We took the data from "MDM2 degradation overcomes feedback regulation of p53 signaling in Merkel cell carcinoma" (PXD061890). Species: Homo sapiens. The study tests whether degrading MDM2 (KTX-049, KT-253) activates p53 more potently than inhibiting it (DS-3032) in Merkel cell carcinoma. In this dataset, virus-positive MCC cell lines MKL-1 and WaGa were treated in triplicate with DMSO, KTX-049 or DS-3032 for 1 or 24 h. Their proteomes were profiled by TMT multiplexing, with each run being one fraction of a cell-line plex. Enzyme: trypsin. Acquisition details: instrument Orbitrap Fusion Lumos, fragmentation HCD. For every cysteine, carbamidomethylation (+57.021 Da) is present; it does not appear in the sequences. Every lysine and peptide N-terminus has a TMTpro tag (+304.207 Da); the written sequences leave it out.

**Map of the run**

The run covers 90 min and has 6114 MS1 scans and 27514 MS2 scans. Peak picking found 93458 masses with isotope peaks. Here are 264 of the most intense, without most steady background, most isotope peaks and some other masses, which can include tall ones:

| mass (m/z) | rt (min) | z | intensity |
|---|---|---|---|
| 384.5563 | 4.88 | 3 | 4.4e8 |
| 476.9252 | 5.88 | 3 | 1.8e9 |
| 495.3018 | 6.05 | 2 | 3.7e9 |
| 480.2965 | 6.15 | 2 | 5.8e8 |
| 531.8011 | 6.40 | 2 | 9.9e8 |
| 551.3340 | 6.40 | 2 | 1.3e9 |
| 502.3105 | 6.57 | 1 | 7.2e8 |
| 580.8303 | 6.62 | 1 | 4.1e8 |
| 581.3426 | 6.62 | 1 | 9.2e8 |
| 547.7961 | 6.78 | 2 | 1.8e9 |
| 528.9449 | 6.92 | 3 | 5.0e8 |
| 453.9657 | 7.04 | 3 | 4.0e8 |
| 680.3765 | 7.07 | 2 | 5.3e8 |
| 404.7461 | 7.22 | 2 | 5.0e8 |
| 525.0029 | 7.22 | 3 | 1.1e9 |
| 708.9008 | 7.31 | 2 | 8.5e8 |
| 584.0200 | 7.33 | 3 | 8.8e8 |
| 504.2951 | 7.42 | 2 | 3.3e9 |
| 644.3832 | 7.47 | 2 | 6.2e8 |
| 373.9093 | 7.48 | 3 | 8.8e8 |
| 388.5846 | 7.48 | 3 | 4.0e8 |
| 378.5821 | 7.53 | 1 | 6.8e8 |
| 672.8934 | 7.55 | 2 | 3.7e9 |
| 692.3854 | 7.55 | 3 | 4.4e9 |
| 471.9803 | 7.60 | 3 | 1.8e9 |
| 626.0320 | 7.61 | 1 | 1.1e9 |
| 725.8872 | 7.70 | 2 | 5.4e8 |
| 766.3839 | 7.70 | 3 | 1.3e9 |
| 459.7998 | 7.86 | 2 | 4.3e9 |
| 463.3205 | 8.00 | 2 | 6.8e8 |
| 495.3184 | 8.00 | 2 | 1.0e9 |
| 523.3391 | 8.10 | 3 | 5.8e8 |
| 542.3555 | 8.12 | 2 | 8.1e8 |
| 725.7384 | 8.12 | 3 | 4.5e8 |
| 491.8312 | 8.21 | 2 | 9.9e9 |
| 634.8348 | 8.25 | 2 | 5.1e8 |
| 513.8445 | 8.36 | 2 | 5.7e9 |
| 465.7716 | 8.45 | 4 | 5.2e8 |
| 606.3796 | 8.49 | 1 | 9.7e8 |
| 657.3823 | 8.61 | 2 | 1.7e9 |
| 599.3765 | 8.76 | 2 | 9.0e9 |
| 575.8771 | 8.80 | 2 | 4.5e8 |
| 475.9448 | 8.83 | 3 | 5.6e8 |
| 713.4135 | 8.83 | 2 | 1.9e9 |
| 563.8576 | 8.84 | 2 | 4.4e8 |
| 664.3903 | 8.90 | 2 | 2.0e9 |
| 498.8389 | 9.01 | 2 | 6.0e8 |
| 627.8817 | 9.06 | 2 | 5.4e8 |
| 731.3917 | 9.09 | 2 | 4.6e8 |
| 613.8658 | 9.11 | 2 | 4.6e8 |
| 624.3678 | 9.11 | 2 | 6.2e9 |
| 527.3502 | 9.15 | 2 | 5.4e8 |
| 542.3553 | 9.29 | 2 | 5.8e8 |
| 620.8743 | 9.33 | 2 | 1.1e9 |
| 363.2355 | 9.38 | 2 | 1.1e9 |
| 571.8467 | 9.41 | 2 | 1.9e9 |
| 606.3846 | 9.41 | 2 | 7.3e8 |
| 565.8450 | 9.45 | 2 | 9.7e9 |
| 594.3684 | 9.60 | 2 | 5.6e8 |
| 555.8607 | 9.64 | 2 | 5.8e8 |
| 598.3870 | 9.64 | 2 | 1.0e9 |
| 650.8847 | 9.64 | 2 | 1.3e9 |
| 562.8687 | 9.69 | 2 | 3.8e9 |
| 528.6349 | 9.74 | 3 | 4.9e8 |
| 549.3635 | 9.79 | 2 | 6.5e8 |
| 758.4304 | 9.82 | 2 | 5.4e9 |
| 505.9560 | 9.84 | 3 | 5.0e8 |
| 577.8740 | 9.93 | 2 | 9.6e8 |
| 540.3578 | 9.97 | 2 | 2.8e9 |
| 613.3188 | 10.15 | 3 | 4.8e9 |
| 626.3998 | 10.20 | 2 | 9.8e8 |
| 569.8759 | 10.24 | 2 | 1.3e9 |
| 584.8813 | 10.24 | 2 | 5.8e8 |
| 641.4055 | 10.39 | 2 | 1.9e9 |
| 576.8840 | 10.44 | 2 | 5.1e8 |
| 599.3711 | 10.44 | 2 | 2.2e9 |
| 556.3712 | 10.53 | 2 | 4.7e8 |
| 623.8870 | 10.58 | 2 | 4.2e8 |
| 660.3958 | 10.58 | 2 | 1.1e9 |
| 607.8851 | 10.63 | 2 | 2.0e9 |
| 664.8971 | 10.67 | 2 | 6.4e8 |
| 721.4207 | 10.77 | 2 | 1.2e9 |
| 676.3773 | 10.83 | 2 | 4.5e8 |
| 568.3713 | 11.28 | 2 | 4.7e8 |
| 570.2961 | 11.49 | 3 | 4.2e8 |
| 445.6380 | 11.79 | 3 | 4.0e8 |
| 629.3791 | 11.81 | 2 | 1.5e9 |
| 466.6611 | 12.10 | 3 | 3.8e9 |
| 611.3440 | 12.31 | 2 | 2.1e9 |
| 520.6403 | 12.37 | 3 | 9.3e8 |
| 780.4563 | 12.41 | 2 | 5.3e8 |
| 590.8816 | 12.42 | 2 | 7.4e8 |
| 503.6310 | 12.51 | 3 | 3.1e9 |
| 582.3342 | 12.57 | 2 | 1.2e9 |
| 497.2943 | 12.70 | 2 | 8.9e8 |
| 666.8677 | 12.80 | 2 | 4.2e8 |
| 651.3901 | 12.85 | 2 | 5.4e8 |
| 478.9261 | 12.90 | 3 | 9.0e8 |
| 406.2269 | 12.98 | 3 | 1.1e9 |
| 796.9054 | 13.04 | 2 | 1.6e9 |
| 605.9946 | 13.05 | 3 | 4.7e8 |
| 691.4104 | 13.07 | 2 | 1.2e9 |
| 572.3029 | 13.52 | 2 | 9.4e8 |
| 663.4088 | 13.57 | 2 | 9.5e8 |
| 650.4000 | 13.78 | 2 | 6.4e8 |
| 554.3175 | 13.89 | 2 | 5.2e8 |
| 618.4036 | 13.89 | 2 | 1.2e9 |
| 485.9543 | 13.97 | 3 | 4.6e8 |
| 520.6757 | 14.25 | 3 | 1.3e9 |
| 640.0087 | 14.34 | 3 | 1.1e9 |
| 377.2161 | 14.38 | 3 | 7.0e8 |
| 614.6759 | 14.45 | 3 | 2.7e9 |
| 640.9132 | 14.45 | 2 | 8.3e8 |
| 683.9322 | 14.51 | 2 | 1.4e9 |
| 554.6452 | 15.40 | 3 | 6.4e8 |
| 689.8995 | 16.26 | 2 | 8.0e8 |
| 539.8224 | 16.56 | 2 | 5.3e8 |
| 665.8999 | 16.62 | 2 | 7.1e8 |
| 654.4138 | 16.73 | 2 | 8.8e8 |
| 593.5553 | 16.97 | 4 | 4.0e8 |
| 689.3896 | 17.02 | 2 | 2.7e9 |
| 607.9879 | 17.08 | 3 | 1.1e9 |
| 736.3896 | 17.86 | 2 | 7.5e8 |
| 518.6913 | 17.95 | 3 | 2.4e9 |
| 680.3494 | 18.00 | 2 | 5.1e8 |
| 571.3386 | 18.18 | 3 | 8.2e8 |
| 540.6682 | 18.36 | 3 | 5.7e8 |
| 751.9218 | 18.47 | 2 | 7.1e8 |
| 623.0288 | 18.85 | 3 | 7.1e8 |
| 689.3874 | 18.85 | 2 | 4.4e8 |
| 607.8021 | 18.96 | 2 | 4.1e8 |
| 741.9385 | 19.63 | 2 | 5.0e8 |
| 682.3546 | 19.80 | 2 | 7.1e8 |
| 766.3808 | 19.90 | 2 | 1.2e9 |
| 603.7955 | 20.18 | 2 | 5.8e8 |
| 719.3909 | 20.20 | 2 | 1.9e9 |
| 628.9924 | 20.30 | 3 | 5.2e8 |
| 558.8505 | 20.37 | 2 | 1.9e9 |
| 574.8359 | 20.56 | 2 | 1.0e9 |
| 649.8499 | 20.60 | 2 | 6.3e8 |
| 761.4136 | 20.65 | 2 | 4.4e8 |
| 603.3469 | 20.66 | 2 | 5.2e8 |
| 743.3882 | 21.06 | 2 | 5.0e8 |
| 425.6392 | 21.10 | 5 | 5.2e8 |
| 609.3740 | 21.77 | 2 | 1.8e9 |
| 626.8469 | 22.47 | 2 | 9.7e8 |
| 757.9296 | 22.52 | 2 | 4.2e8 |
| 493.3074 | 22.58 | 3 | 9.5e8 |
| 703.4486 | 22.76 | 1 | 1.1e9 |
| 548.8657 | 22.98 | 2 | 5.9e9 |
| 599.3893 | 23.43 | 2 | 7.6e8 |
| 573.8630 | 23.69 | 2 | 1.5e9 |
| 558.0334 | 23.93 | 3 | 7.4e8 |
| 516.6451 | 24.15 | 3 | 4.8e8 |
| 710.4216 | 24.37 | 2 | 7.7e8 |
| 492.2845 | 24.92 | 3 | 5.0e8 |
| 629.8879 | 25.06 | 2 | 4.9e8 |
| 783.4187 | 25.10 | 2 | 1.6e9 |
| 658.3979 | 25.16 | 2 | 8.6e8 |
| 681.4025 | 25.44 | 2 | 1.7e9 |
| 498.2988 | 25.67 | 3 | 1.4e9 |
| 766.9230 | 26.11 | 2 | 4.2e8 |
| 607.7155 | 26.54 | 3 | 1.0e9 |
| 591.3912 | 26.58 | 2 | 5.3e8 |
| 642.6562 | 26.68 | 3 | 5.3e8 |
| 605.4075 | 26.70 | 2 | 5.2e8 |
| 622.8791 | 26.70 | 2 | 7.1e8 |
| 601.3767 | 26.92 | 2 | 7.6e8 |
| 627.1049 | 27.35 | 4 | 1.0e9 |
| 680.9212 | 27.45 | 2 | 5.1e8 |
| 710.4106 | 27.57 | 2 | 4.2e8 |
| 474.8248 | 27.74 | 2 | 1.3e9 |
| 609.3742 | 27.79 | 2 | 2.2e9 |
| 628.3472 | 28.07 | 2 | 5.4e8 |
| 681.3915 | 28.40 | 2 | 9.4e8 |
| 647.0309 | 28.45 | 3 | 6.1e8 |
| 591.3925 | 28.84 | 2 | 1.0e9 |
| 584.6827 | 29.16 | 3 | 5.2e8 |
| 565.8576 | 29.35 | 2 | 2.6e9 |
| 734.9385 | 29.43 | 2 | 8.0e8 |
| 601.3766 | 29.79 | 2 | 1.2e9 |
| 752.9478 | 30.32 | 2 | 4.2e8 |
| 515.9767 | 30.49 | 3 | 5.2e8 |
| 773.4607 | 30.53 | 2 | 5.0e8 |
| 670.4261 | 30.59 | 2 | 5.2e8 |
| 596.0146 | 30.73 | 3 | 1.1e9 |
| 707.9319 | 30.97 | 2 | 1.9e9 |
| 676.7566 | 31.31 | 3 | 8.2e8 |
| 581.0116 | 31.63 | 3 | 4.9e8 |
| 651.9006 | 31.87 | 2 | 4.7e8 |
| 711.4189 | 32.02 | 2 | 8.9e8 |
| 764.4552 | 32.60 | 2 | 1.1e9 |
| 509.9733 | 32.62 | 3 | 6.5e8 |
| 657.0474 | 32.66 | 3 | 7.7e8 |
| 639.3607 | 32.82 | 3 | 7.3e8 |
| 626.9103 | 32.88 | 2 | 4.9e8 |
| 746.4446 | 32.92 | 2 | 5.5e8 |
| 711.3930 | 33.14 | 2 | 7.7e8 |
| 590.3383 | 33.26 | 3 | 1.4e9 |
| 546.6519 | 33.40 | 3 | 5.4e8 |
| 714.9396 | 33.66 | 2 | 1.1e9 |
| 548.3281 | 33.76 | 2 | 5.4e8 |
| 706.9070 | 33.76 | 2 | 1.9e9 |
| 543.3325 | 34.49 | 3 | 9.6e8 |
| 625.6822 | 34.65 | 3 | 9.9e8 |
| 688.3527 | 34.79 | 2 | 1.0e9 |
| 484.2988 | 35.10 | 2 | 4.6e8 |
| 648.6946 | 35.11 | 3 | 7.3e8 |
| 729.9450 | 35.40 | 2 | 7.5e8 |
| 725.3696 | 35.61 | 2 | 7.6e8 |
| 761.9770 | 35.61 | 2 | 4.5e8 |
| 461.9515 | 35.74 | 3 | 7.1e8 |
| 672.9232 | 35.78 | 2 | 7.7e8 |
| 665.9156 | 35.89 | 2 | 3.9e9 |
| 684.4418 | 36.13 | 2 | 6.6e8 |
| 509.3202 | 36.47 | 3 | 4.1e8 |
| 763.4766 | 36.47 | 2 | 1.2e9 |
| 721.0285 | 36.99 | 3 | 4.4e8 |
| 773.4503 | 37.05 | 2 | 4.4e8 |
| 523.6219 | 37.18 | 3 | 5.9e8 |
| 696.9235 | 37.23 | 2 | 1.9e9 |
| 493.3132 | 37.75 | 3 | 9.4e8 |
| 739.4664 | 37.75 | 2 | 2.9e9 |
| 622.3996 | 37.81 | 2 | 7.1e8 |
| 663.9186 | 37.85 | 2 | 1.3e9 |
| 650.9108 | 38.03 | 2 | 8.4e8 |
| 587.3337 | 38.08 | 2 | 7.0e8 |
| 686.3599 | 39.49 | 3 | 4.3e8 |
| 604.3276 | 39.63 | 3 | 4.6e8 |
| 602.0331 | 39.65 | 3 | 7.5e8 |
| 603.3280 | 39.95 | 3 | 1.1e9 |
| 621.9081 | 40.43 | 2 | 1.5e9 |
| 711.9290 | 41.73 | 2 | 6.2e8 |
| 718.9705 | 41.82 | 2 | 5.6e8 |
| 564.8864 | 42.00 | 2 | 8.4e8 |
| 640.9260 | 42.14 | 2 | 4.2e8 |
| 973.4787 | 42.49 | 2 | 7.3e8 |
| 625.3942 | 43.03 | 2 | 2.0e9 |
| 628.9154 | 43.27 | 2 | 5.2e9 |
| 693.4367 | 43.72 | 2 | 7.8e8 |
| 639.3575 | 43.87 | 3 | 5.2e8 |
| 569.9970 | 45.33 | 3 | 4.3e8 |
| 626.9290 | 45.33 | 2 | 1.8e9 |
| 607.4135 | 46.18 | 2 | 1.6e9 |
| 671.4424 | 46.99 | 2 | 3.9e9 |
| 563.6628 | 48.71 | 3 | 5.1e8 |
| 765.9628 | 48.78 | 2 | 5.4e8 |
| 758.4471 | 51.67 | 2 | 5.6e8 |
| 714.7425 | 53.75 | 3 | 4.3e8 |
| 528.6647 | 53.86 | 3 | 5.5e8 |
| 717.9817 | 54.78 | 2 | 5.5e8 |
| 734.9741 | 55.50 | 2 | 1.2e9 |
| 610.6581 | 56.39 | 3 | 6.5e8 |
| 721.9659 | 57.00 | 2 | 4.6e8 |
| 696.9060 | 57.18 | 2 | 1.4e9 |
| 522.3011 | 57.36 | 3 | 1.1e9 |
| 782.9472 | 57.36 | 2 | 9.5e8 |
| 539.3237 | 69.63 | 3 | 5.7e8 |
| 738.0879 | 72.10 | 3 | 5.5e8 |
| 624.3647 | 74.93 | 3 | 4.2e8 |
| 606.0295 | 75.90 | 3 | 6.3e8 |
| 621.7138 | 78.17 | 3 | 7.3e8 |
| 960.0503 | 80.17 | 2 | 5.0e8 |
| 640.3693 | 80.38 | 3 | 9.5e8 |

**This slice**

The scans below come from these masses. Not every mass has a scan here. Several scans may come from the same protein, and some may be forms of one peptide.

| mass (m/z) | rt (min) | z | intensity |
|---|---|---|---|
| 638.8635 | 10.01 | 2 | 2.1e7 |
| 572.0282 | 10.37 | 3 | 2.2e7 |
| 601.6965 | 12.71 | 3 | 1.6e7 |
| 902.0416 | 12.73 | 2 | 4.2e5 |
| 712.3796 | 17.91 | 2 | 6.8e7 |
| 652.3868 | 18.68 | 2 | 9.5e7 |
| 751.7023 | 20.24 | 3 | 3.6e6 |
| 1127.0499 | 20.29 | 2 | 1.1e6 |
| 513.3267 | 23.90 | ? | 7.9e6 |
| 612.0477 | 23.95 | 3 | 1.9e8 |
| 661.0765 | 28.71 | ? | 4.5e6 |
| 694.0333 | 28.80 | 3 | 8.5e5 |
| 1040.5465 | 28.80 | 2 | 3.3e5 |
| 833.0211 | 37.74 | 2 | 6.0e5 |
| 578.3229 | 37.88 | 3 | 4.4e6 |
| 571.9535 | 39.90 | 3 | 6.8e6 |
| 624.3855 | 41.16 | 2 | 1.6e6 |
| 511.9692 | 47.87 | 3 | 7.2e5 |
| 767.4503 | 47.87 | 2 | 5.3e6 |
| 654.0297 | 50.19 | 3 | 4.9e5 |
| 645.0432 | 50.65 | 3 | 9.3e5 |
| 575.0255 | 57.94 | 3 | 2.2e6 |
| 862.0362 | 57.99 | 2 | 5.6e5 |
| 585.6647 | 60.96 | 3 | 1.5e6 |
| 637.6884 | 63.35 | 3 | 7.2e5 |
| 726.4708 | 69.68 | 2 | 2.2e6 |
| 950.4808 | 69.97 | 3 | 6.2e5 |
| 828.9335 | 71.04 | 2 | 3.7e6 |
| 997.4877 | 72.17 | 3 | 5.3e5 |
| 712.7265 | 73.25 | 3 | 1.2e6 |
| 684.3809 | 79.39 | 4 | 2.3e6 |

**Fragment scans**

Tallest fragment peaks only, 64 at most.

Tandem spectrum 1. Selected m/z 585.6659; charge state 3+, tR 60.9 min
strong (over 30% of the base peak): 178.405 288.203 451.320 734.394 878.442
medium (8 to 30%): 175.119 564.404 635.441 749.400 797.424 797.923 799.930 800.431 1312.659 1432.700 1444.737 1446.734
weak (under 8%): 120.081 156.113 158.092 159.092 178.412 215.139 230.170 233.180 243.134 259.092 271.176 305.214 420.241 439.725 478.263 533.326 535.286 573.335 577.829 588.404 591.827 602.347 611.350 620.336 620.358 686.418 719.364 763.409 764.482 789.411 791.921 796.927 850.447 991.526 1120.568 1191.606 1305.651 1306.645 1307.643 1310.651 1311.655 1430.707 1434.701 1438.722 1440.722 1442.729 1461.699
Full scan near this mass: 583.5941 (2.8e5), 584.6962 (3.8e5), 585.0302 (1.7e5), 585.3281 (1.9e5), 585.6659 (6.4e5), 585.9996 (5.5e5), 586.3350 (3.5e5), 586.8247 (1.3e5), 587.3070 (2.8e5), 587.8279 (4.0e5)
Peptide matches: unidentified

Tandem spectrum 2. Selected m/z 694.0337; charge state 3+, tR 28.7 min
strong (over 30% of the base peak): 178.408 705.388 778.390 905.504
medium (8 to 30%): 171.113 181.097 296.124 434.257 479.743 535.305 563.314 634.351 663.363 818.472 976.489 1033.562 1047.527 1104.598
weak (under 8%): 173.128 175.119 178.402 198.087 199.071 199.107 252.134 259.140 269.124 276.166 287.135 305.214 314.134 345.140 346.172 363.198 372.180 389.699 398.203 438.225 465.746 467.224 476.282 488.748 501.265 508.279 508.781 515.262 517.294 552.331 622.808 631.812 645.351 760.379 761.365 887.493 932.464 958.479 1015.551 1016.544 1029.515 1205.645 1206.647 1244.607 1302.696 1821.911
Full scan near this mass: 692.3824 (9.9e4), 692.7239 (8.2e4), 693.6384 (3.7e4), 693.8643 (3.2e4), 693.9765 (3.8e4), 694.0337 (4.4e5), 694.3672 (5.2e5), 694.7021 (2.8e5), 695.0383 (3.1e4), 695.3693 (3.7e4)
Peptide matches: {"ETQDPTAQSLAASLSTR": 0.99}
Marked peaks:
mz,ion
171.11,int. PT-CO
175.12,y1
181.10,int. PT-H2O
199.11,int. PT
259.14,y2-NH3
269.12,int. AQS-H2O
276.17,y2
287.14,int. AQS
296.12,int. DPT-H2O
305.21,intact tag
314.13,int. DPT
345.14,int. TQD
346.17,y3-NH3
363.20,y3
398.20,int. PTAQ
434.26,b1
476.28,y4
508.28,y10-H2O++
508.78,y10-H2O++ 13C
535.31,b2
563.31,y5
634.35,y6
645.35,b3-H2O
663.36,b3
705.39,y7
760.38,b4-H2O
761.37,b4-NH3
778.39,b4
818.47,y8
887.49,y9-H2O
905.50,y9
958.48,b6-H2O
976.49,b6
1015.55,y10-H2O
1016.54,y10-NH3
1029.52,b7-H2O
1033.56,y10
1047.53,b7
1104.60,y11
1205.65,y12
1206.65,y12 13C
1244.61,b9-H2O
1302.70,y13

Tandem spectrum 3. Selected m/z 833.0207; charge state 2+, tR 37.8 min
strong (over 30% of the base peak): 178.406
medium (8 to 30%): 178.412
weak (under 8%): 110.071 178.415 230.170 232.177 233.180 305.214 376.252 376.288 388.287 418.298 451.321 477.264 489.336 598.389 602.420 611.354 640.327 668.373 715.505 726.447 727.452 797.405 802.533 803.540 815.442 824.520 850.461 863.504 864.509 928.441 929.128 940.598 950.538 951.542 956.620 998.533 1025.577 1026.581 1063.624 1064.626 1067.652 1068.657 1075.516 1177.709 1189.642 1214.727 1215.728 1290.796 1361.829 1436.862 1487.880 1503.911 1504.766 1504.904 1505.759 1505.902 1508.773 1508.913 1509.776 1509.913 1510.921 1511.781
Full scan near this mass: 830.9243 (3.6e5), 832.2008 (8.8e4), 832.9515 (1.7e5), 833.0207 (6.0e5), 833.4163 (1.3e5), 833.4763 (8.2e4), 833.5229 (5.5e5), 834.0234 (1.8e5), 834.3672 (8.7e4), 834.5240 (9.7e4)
Peptide matches: {"ALLLSHQFK": 0.99}
Marked peaks:
mz,ion
110.07,H immonium
305.21,intact tag
376.25,b1
451.32,y1
489.34,b2
598.39,y2
602.42,b3
715.51,b4
726.45,y3
802.53,b5
863.50,y4
950.54,y5
1063.62,y6
1067.65,b7
1214.73,b8
1215.73,b8 13C

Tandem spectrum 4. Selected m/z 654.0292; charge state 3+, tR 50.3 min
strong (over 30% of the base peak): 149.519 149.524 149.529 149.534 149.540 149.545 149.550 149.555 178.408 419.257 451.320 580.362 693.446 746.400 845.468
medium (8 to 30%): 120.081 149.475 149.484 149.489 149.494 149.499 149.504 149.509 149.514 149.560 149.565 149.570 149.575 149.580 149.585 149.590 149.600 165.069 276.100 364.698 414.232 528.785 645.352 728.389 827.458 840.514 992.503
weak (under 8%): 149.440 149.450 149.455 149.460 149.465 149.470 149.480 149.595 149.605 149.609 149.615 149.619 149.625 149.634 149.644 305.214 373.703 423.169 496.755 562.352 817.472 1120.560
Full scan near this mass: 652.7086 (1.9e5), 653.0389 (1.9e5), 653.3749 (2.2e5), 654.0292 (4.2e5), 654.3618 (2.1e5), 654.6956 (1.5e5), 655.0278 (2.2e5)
Peptide matches: {"NPETVM[Oxidation]QFLEK": 0.99}
Marked peaks:
mz,ion
120.08,F immonium
305.21,intact tag
419.26,b1
423.17,int. M[Oxidation]QF
451.32,y1
562.35,y2-H2O
580.36,y2
645.35,b3
693.45,y3
728.39,b4-H2O
746.40,b4
817.47,a5
827.46,b5-H2O
840.51,y4
845.47,b5
992.50,b6
1120.56,b7

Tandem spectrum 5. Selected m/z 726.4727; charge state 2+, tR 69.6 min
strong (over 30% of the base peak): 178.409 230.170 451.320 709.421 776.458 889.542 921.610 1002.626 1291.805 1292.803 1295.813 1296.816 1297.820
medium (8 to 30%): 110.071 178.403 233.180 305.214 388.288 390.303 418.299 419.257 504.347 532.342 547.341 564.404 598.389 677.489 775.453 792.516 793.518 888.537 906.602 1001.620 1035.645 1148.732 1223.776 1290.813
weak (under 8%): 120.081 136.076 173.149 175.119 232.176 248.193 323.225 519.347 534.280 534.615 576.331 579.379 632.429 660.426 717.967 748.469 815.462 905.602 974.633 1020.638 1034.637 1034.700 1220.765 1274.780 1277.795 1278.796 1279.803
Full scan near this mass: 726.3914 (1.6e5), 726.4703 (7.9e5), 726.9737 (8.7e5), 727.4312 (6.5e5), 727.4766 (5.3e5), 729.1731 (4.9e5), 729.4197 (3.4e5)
Peptide matches: {"LEIDLLK": 0.99}
Marked peaks:
mz,ion
305.21,intact tag
390.30,a1
418.30,b1
451.32,y1
519.35,a2
547.34,b2
564.40,y2
632.43,a3
660.43,b3
677.49,y3
775.45,b4
792.52,y4
888.54,b5
905.60,y5
1001.62,b6
1034.64,y6

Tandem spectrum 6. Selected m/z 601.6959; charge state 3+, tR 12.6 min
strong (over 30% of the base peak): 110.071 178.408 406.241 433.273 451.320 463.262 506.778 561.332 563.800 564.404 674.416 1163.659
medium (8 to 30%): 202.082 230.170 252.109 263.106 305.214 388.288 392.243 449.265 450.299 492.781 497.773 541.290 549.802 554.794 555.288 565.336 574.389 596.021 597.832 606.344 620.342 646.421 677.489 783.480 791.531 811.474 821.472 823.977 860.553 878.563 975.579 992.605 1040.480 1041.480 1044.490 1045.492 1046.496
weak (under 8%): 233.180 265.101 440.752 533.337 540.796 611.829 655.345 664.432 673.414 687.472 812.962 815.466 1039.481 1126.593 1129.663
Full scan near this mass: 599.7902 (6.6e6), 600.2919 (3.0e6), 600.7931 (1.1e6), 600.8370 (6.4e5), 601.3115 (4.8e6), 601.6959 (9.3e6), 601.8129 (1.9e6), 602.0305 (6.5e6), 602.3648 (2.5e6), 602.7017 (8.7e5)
Peptide matches: {"QQLHNSNIIK": 0.99}
Marked peaks:
mz,ion
110.07,H immonium
202.08,int. NS
252.11,int. HN
305.21,intact tag
406.24,b4++
433.27,b1
451.32,y1
463.26,b5++
497.77,b6-H2O++
506.78,b6++
533.34,a2
554.79,b7-H2O++
555.29,b7-NH3++
561.33,b2
563.80,b7++
564.40,y2
565.34,y7++
596.02,parent-NH3+++
611.83,b8-NH3++
620.34,b8++
646.42,a3
674.42,b3
677.49,y3
783.48,a4
791.53,y4
811.47,b4
860.55,y5-H2O
878.56,y5
975.58,y6-NH3
992.61,y6
1126.59,b7
1129.66,y7

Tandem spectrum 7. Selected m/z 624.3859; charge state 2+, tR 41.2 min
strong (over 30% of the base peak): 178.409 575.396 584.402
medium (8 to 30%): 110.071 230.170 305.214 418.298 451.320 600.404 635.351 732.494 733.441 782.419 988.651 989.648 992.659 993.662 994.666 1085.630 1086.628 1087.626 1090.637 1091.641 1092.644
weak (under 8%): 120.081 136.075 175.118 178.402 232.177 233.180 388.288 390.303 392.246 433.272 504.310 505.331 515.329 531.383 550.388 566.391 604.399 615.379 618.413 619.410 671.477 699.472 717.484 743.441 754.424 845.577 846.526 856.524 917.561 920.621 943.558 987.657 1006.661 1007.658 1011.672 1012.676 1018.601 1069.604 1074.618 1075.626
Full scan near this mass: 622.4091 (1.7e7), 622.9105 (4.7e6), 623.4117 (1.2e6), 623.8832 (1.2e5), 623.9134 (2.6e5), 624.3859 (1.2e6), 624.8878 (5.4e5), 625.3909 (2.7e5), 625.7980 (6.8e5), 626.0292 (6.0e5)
Peptide matches: {"SLVELAVGR": 0.90}
Marked peaks:
mz,ion
175.12,y1
305.21,intact tag
392.25,b1
505.33,b2
515.33,y5
604.40,b3
615.38,parent-H2O++
733.44,b4
743.44,y7
846.53,b5
856.52,y8
917.56,b6

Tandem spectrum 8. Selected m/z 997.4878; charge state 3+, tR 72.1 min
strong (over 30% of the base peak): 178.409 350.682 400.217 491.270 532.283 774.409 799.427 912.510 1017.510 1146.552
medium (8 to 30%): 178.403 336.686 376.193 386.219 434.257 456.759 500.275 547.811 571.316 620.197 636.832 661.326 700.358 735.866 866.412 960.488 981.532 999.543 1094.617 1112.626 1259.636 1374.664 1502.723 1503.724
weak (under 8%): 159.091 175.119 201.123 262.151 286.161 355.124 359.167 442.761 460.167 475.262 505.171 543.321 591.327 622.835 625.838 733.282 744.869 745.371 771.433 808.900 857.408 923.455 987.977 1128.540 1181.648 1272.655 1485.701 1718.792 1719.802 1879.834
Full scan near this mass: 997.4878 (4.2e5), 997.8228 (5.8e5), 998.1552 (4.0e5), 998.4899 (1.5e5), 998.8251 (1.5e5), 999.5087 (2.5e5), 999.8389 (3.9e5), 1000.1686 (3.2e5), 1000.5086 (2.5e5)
Peptide matches: {"EHEVLSLCSEQDIEGWLEGVNSR": 0.99}
Marked peaks:
mz,ion
159.09,W immonium
175.12,y1
201.12,int. LS
262.15,y2
286.16,b2++
350.68,b3++
359.17,y3-NH3
376.19,y3
400.22,b4++
434.26,b1
456.76,b5++
460.17,int. SEQD
475.26,y4
491.27,b6-H2O++
500.28,b6++
505.17,int. CSEQ
532.28,y5
543.32,a2
547.81,b7-H2O++
571.32,b2
636.83,b8++
661.33,y6
700.36,b3
735.87,b10-H2O++
744.87,b10++
745.37,b10++ 13C
771.43,a4
774.41,y7
799.43,b4
808.90,b11++
857.41,b12-H2O++
866.41,b12++
912.51,b5
960.49,y8
981.53,b6-H2O
999.54,b6
1017.51,y9
1094.62,b7-H2O
1112.63,b7
1128.54,y10-H2O
1146.55,y10
1259.64,y11
1272.66,b8
1374.66,y12
1485.70,y13-NH3
1502.72,y13
1503.72,y13 13C
1718.79,y15
1719.80,y15 13C

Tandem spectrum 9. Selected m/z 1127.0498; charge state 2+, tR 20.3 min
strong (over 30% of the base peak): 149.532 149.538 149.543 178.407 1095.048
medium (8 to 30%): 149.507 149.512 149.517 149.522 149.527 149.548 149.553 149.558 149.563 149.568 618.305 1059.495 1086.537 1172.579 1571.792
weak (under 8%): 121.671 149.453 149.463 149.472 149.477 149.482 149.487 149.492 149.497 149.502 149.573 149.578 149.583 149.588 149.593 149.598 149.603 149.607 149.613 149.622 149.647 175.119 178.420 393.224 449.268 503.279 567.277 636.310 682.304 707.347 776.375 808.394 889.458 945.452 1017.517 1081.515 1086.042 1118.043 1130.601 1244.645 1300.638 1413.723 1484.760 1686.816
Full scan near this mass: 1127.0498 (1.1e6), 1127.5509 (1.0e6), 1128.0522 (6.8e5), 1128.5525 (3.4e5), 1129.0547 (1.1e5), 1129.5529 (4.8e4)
Peptide matches: {"M[Oxidation]DDSALQLNHTANEFAR": 0.99}
Marked peaks:
mz,ion
175.12,y1
393.22,y3
503.28,b2-CH4SO
567.28,b2
618.31,y5-H2O
636.31,y5
682.30,b3
707.35,y6
776.38,b5-CH4SO
808.39,y7
889.46,b6-CH4SO
945.45,y8
1017.52,b7-CH4SO
1059.50,y9
1081.52,b7
1095.05,parent-CH4SO++
1118.04,parent-H2O++
1130.60,b8-CH4SO
1172.58,y10
1244.65,b9-CH4SO
1300.64,y11
1413.72,y12
1484.76,y13
1571.79,y14
1686.82,y15

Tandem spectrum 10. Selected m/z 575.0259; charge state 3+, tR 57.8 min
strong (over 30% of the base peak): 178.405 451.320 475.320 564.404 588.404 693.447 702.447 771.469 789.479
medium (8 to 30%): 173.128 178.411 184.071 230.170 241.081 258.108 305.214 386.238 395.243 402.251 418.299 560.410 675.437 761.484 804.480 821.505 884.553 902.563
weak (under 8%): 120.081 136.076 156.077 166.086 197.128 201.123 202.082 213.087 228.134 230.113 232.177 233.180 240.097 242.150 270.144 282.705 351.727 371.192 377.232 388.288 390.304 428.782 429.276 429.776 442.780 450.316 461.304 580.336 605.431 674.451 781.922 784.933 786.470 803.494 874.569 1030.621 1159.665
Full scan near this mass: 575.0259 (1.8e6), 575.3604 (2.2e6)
Peptide matches: {"LGINSLQELK": 0.99}
Marked peaks:
mz,ion
173.13,int. SL-CO
184.07,int. NS-H2O
201.12,int. SL
202.08,int. NS
228.13,int. IN
230.11,int. QE-CO
240.10,int. QE-H2O
242.15,int. LQ
258.11,int. QE
282.71,y2++
305.21,intact tag
371.19,int. LQE
390.30,a1
402.25,y4-H2O++
418.30,b1
451.32,y1
475.32,b2
560.41,a3
564.40,y2
588.40,b3
674.45,a4
675.44,y3-H2O
693.45,y3
702.45,b4
761.48,a5
771.47,b5-H2O
789.48,b5
803.49,y4-H2O
804.48,y4-NH3
821.51,y4
874.57,a6
884.55,b6-H2O
902.56,b6
1030.62,b7
1159.67,b8

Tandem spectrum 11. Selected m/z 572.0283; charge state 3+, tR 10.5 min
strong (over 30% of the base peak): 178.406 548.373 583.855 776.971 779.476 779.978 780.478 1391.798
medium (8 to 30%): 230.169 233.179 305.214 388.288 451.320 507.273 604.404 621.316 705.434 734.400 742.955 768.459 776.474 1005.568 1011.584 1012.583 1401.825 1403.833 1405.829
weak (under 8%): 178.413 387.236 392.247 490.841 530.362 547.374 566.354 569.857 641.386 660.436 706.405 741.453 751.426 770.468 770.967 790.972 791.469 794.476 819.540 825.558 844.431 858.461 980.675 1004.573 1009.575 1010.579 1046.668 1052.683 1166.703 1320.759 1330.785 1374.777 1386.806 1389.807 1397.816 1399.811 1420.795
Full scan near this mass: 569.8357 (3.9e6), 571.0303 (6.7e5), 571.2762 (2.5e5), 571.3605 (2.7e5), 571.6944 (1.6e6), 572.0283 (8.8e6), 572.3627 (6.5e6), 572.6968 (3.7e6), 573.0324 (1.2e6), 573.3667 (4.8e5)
Peptide matches: {"SDNIKPK": 0.99}
Marked peaks:
mz,ion
305.21,intact tag
392.25,b1
451.32,y1
490.84,y3++
507.27,b2
530.36,y2-H2O
548.37,y2
566.35,parent-NH3+++
583.86,b5++
604.40,y5++
621.32,b3
660.44,int. NIK
706.41,a4
734.40,b4
980.68,y3
1166.70,b5

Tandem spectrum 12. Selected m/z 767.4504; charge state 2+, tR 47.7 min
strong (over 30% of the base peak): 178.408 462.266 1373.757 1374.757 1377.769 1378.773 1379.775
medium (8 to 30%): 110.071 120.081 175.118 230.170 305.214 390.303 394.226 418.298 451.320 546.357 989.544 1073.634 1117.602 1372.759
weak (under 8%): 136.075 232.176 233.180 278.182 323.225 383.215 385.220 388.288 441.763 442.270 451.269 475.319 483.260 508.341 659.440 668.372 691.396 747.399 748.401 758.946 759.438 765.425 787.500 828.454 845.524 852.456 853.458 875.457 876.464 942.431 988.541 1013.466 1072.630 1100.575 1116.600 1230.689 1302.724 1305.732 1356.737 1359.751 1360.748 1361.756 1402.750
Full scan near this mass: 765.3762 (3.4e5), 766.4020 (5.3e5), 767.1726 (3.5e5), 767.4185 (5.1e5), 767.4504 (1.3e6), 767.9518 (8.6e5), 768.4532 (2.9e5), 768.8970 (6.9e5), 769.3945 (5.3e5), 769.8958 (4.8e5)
Peptide matches: {"LQLQGLDLSSR": 0.99}
Marked peaks:
mz,ion
175.12,y1
305.21,intact tag
390.30,a1
418.30,b1
462.27,y4
546.36,b2
659.44,b3
747.40,y7
787.50,b4
875.46,y8
988.54,y9
1072.63,b7
1116.60,y10

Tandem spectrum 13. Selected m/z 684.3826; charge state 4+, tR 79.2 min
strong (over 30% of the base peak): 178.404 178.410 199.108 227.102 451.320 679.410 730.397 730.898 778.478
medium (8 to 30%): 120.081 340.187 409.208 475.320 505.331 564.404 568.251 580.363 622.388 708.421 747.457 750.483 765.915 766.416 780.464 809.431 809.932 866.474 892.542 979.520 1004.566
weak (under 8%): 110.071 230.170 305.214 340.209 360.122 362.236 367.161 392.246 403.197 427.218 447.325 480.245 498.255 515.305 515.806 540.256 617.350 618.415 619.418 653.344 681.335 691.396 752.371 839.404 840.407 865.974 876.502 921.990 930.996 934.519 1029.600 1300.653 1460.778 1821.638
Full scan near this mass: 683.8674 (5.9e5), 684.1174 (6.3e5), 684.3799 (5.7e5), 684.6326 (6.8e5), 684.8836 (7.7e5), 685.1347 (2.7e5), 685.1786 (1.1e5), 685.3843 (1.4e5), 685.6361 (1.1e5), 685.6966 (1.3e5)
Peptide matches: {"GLFGVPELSAPEGFHIAQEK": 0.99}
Marked peaks:
mz,ion
110.07,H immonium
120.08,F immonium
199.11,int. PE-CO
227.10,int. PE
305.21,intact tag
340.19,int. PEL
362.24,b1
427.22,int. PELS
447.33,a2
451.32,y1
475.32,b2
498.26,int. PELSA
515.31,y6++
515.81,y6++ 13C
568.25,int. PEGFH
580.36,y2
617.35,y8++
622.39,b3
679.41,b4
681.34,int. PEGFHI
691.40,y3-NH3
708.42,y3
730.40,y10++
730.90,y10++ 13C
750.48,a5
765.92,y11++
766.42,y11++ 13C
778.48,b5
809.43,y12++
809.93,y12++ 13C
865.97,y13++
892.54,y5
921.99,b15++
1004.57,b7
1029.60,y6

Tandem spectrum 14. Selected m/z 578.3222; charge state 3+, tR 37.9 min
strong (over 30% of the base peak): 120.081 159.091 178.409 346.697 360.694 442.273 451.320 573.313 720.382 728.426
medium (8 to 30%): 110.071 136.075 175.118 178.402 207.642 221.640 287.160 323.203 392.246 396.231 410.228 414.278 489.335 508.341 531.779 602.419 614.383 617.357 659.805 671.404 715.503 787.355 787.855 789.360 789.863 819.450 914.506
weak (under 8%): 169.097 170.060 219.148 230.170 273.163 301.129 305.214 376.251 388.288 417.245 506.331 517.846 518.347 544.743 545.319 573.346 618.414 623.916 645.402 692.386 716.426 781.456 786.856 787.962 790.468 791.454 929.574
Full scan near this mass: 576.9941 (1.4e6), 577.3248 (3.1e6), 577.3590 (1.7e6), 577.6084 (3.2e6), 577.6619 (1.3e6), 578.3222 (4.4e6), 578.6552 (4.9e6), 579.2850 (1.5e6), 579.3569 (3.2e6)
Peptide matches: {"HMFVWGGYK": 0.99}
Marked peaks:
mz,ion
110.07,H immonium
120.08,F immonium
136.08,Y immonium
159.09,W immonium
221.64,b1++
287.16,b2++
301.13,int. WGG
305.21,intact tag
360.69,b3++
410.23,b4++
414.28,a1
442.27,b1
451.32,y1
531.78,b6++
545.32,a2
573.31,b2
614.38,y2
671.40,y3
692.39,a3
720.38,b3
728.43,y4
791.45,a4
819.45,b4
914.51,y5

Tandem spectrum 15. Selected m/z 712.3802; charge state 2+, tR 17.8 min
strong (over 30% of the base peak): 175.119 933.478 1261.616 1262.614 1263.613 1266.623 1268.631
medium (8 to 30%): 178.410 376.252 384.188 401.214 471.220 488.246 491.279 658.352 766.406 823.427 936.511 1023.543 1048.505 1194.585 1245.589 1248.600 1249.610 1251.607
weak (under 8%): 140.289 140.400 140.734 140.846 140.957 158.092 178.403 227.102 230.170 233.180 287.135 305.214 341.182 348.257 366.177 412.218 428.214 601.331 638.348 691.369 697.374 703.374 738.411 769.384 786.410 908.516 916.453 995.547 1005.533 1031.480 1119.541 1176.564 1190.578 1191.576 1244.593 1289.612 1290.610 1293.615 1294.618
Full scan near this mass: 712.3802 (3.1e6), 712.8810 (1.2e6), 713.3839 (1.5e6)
Peptide matches: {"ADFQGISPER": 0.99}
Marked peaks:
mz,ion
158.09,y1-NH3
175.12,y1
287.14,y2-NH3
305.21,intact tag
348.26,a1
376.25,b1
384.19,y3-NH3
401.21,y3
471.22,y4-NH3
488.25,y4
491.28,b2
601.33,y5
638.35,b3
658.35,y6
703.37,parent-H2O++
738.41,a4
766.41,b4
769.38,y7-NH3
786.41,y7
823.43,b5
908.52,a6
916.45,y8-NH3
933.48,y8
936.51,b6
995.55,a7
1005.53,b7-H2O
1023.54,b7
1031.48,y9-NH3
1048.51,y9

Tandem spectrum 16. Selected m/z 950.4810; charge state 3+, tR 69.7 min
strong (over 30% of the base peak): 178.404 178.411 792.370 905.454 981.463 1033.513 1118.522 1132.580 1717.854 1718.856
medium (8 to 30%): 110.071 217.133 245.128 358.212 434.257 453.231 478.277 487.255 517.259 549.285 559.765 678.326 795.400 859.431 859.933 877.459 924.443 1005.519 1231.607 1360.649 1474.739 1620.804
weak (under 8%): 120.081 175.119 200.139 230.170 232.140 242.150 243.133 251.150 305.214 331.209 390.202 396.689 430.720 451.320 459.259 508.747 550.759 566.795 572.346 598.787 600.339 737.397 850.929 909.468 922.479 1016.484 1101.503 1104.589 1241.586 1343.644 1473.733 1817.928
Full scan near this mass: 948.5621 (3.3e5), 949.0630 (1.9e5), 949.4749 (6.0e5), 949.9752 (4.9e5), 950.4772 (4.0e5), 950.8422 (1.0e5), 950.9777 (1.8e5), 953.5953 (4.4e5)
Peptide matches: {"EDENLQVPFLELHGESTEFVGR": 0.99}
Marked peaks:
mz,ion
110.07,H immonium
120.08,F immonium
175.12,y1
217.13,int. PF-CO
232.14,y2
242.15,int. LQ
243.13,int. LE
245.13,int. PF
251.15,int. LH
305.21,intact tag
331.21,y3
358.21,int. PFL
390.20,int. FLE
434.26,b1
478.28,y4
487.26,int. PFLE
549.29,b2
550.76,y10-H2O++
559.77,y10++
600.34,int. PFLEL
678.33,b3
737.40,int. PFLELH
792.37,b4
795.40,y7
859.43,y15++
859.93,y15++ 13C
877.46,a5
905.45,b5
924.44,y8
981.46,y9
1005.52,a6
1016.48,b6-NH3
1033.51,b6
1101.50,y10-NH3
1104.59,a7
1118.52,y10
1132.58,b7
1231.61,y11
1360.65,y12
1473.73,y13
1474.74,y13 13C
1620.80,y14
1717.85,y15
1718.86,y15 13C

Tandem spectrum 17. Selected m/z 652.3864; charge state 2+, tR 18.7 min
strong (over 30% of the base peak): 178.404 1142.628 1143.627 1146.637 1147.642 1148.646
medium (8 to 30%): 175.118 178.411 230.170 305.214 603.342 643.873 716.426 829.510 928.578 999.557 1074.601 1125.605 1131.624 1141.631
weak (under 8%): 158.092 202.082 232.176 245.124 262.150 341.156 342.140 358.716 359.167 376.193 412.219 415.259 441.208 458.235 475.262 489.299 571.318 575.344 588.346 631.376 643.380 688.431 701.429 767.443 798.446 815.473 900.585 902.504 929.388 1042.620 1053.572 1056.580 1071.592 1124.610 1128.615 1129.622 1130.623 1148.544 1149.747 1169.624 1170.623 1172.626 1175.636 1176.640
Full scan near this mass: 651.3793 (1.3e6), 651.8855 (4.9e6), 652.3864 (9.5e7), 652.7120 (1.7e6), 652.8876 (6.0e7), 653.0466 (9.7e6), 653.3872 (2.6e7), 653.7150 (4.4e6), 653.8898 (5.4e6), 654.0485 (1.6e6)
Peptide matches: {"PSNILVNSR": 0.99}
Marked peaks:
mz,ion
158.09,y1-NH3
175.12,y1
245.12,y2-NH3
262.15,y2
305.21,intact tag
359.17,y3-NH3
376.19,y3
458.24,y4-NH3
475.26,y4
489.30,b2
571.32,y5-NH3
575.34,a3
588.35,y5
603.34,b3
643.38,parent-H2O++
643.87,parent-NH3++
688.43,a4
701.43,y6
716.43,b4
798.45,y7-NH3
815.47,y7
829.51,b5
900.59,a6
902.50,y8
928.58,b6
1042.62,b7

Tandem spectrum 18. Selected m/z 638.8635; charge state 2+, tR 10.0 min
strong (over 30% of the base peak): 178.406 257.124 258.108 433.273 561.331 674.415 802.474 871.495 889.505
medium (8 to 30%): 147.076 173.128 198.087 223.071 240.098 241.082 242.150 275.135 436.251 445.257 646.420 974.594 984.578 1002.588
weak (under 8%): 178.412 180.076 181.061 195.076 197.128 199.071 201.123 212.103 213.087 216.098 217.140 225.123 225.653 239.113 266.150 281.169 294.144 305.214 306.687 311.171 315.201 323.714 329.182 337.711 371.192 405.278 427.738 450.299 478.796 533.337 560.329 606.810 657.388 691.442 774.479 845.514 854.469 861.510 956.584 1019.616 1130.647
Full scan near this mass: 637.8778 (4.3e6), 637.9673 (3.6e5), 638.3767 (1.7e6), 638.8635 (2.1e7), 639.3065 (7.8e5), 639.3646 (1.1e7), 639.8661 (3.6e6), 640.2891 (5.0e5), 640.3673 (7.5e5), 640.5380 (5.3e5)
Peptide matches: {"QQIQSIQQ": 0.99}
Marked peaks:
mz,ion
147.08,y1
173.13,int. SI-CO
198.09,int. QS-H2O
201.12,int. SI
216.10,int. QS
242.15,int. QI
257.12,y2-H2O
258.11,y2-NH3
275.14,y2
305.21,intact tag
311.17,int. IQS-H2O
329.18,int. IQS
371.19,y3-NH3
405.28,a1
433.27,b1
533.34,a2
561.33,b2
646.42,a3
657.39,b3-NH3
674.42,b3
774.48,a4
802.47,b4
861.51,a5
871.50,b5-H2O
889.51,b5
974.59,a6
984.58,b6-H2O
1002.59,b6
1130.65,b7

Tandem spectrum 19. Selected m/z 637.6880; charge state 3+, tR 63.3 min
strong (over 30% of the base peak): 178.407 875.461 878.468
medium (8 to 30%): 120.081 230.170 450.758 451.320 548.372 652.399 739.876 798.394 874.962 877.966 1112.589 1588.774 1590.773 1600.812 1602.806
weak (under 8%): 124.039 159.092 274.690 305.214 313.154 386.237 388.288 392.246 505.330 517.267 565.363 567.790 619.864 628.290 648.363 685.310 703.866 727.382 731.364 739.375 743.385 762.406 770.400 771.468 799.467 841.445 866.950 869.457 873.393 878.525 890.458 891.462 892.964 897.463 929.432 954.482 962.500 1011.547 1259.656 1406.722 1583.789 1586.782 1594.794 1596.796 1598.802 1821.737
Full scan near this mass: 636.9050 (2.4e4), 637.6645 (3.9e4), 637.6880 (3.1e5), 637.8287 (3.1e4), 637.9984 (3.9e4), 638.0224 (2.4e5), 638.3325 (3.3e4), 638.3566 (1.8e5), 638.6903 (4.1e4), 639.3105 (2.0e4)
Peptide matches: unassigned

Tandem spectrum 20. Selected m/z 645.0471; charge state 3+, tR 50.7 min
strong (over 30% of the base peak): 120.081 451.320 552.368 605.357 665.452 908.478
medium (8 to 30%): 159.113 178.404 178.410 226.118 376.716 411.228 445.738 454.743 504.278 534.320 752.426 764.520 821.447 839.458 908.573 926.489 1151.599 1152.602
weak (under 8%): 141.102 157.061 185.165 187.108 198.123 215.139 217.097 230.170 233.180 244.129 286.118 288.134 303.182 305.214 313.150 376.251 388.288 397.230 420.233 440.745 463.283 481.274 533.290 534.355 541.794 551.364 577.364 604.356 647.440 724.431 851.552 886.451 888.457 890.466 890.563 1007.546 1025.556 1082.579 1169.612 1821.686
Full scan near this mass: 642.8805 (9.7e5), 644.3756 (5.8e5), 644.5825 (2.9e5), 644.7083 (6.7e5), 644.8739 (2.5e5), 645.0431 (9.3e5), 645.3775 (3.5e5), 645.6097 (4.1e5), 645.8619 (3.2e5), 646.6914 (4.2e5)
Peptide matches: {"ASAAFSSVGSVITK": 0.99}
Marked peaks:
mz,ion
120.08,F immonium
159.11,int. SV-CO
187.11,int. SV
215.14,int. IT
226.12,int. SVG-H2O
244.13,int. SVG
305.21,intact tag
376.25,b1
451.32,y1
463.28,b2
534.32,b3
534.36,y2-H2O
552.37,y2
577.36,a4
605.36,b4
647.44,y3-H2O
665.45,y3
724.43,a5
752.43,b5
764.52,y4
821.45,b6-H2O
839.46,b6
851.55,y5
890.56,y6-H2O
908.48,b7-H2O
908.57,y6
926.49,b7
1007.55,b8-H2O
1025.56,b8
1082.58,b9
1151.60,b10-H2O
1152.60,b10-H2O 13C
1169.61,b10

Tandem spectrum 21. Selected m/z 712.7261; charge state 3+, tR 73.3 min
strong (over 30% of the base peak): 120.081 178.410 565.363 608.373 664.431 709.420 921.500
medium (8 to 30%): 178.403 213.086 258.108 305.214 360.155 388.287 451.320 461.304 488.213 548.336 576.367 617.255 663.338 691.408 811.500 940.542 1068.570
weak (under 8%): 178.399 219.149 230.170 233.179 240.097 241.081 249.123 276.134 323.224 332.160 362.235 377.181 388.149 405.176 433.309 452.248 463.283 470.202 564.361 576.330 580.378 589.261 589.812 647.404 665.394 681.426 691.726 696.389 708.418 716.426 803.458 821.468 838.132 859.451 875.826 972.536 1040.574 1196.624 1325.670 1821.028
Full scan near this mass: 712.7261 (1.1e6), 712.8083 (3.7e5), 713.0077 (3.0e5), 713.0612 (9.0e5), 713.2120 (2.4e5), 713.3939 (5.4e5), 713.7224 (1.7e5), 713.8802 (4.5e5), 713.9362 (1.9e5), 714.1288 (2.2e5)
Peptide matches: {"GVFTPDFQEFVNK": 0.99}
Marked peaks:
mz,ion
120.08,F immonium
213.09,int. PD
240.10,int. QE-H2O
249.12,int. FT
258.11,int. QE
276.13,int. FQ
305.21,intact tag
360.16,int. PDF
362.24,b1
405.18,int. FQE
433.31,a2
451.32,y1
461.30,b2
488.21,int. PDFQ
548.34,y2-NH3
565.36,y2
580.38,a3
608.37,b3
617.26,int. PDFQE
647.40,y3-NH3
664.43,y3
681.43,a4
691.41,b4-H2O
709.42,b4
811.50,y4
921.50,b6
940.54,y5
1040.57,a7
1068.57,b7
1196.62,b8
1325.67,b9

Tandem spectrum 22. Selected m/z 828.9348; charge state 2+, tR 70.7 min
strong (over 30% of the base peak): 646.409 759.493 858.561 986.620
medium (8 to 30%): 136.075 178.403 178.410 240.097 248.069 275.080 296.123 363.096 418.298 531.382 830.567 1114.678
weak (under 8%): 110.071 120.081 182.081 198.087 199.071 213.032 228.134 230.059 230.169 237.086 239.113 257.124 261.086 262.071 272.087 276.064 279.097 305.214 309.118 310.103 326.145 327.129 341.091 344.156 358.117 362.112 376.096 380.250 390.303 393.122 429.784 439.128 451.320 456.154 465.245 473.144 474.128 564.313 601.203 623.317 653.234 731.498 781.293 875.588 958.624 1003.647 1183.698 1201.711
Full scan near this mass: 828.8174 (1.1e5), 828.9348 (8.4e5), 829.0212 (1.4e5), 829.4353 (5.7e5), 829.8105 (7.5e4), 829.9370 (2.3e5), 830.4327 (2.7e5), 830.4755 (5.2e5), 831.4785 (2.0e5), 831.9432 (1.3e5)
Peptide matches: {"LLDLVQQSCNY": 0.99}
Marked peaks:
mz,ion
136.08,Y immonium
182.08,y1
228.13,int. VQ
230.06,int. SC-H2O
248.07,int. SC
257.12,int. QQ
275.08,int. CN
279.10,y2-NH3
296.12,y2
305.21,intact tag
326.15,int. QQS-H2O
344.16,int. QQS
362.11,int. SCN
390.30,a1
418.30,b1
439.13,y3-NH3
456.15,y3
531.38,b2
646.41,b3
653.23,y5-H2O
731.50,a4
759.49,b4
781.29,y6-H2O
830.57,a5
858.56,b5
958.62,a6
986.62,b6
1114.68,b7
1183.70,b8-H2O
1201.71,b8

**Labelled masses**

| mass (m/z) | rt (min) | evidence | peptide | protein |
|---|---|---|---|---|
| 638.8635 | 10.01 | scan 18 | QQIQSIQQ | SNU13 |
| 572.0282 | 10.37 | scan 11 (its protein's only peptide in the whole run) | SDNIKPK | SMN1 (rests on one peptide) |
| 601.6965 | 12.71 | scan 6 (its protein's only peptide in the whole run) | QQLHNSNIIK | TMF1 (rests on one peptide) |
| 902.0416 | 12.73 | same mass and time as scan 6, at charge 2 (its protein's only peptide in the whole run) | QQLHNSNIIK | TMF1 (rests on one peptide) |
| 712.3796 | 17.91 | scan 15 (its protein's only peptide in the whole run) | ADFQGISPER | DAD1 (rests on one peptide) |
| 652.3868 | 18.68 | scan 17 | PSNILVNSR | MAP2K2 (or a close relative) |
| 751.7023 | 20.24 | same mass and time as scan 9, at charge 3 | M[Oxidation]DDSALQLNHTANEFAR | SNX18 |
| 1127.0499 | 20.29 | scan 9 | M[Oxidation]DDSALQLNHTANEFAR | SNX18 |
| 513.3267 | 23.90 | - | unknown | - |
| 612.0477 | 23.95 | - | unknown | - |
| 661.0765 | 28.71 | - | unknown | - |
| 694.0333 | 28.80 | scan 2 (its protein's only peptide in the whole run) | ETQDPTAQSLAASLSTR | VWA8 (rests on one peptide) |
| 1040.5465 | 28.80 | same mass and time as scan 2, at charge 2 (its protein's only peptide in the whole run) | ETQDPTAQSLAASLSTR | VWA8 (rests on one peptide) |
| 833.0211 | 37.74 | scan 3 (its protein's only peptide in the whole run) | ALLLSHQFK | TMEM201 (rests on one peptide) |
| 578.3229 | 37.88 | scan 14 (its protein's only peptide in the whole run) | HMFVWGGYK | KLHDC2 (rests on one peptide) |
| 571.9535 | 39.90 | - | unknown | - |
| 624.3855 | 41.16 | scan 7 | SLVELAVGR | MAP2K2 |
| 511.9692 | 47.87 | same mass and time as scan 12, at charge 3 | LQLQGLDLSSR | CENPF |
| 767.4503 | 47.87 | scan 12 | LQLQGLDLSSR | CENPF |
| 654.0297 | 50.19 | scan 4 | NPETVM[Oxidation]QFLEK | MIPEP |
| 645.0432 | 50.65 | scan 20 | ASAAFSSVGSVITK | TPD52 |
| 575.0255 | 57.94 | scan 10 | LGINSLQELK | TPD52 |
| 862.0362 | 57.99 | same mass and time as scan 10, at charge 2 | LGINSLQELK | TPD52 |
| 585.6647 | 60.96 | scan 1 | unknown | - |
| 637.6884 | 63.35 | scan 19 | unknown | - |
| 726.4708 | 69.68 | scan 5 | LEIDLLK | CENPF (or a close relative) |
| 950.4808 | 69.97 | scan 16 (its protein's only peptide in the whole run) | EDENLQVPFLELHGESTEFVGR | MTMR3 (rests on one peptide) |
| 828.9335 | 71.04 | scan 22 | LLDLVQQSCNY | SNU13 |
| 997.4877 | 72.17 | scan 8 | EHEVLSLCSEQDIEGWLEGVNSR | SNX18 |
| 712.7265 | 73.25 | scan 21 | GVFTPDFQEFVNK | MAP2K2 |
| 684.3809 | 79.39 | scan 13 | GLFGVPELSAPEGFHIAQEK | MIPEP |

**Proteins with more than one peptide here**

- Scans 4 and 13: 2 peptides of Mitochondrial intermediate peptidase (MIPEP, Q99797). These scans cover residues 64-83 and 313-323 of its 713 residues.
- Scans 5 and 12: 2 peptides of Centromere protein F (CENPF, P49454). These scans cover residues 1643-1653 and 2744-2750 of its 3114 residues. 1 of the peptides could also come from a close relative.
- Scans 7, 17 and 21: 3 peptides of Dual specificity mitogen-activated protein kinase kinase 2 (MAP2K2, P36507). These scans cover residues 197-205, 256-264 and 336-348 of its 400 residues. 1 of the peptides could also come from a close relative.
- Scans 8 and 9: 2 peptides of Sorting nexin-18 (SNX18, Q96RF0). These scans cover residues 23-45 and 438-454 of its 628 residues.
- Scans 10 and 20: 2 peptides of Tumor protein D52 (TPD52, P55327). These scans cover residues 111-120 and 150-163 of its 224 residues.
- Scans 18 and 22: 2 peptides of NHP2-like protein 1 (SNU13, P55769). These scans cover residues 22-32 and 114-121 of its 128 residues.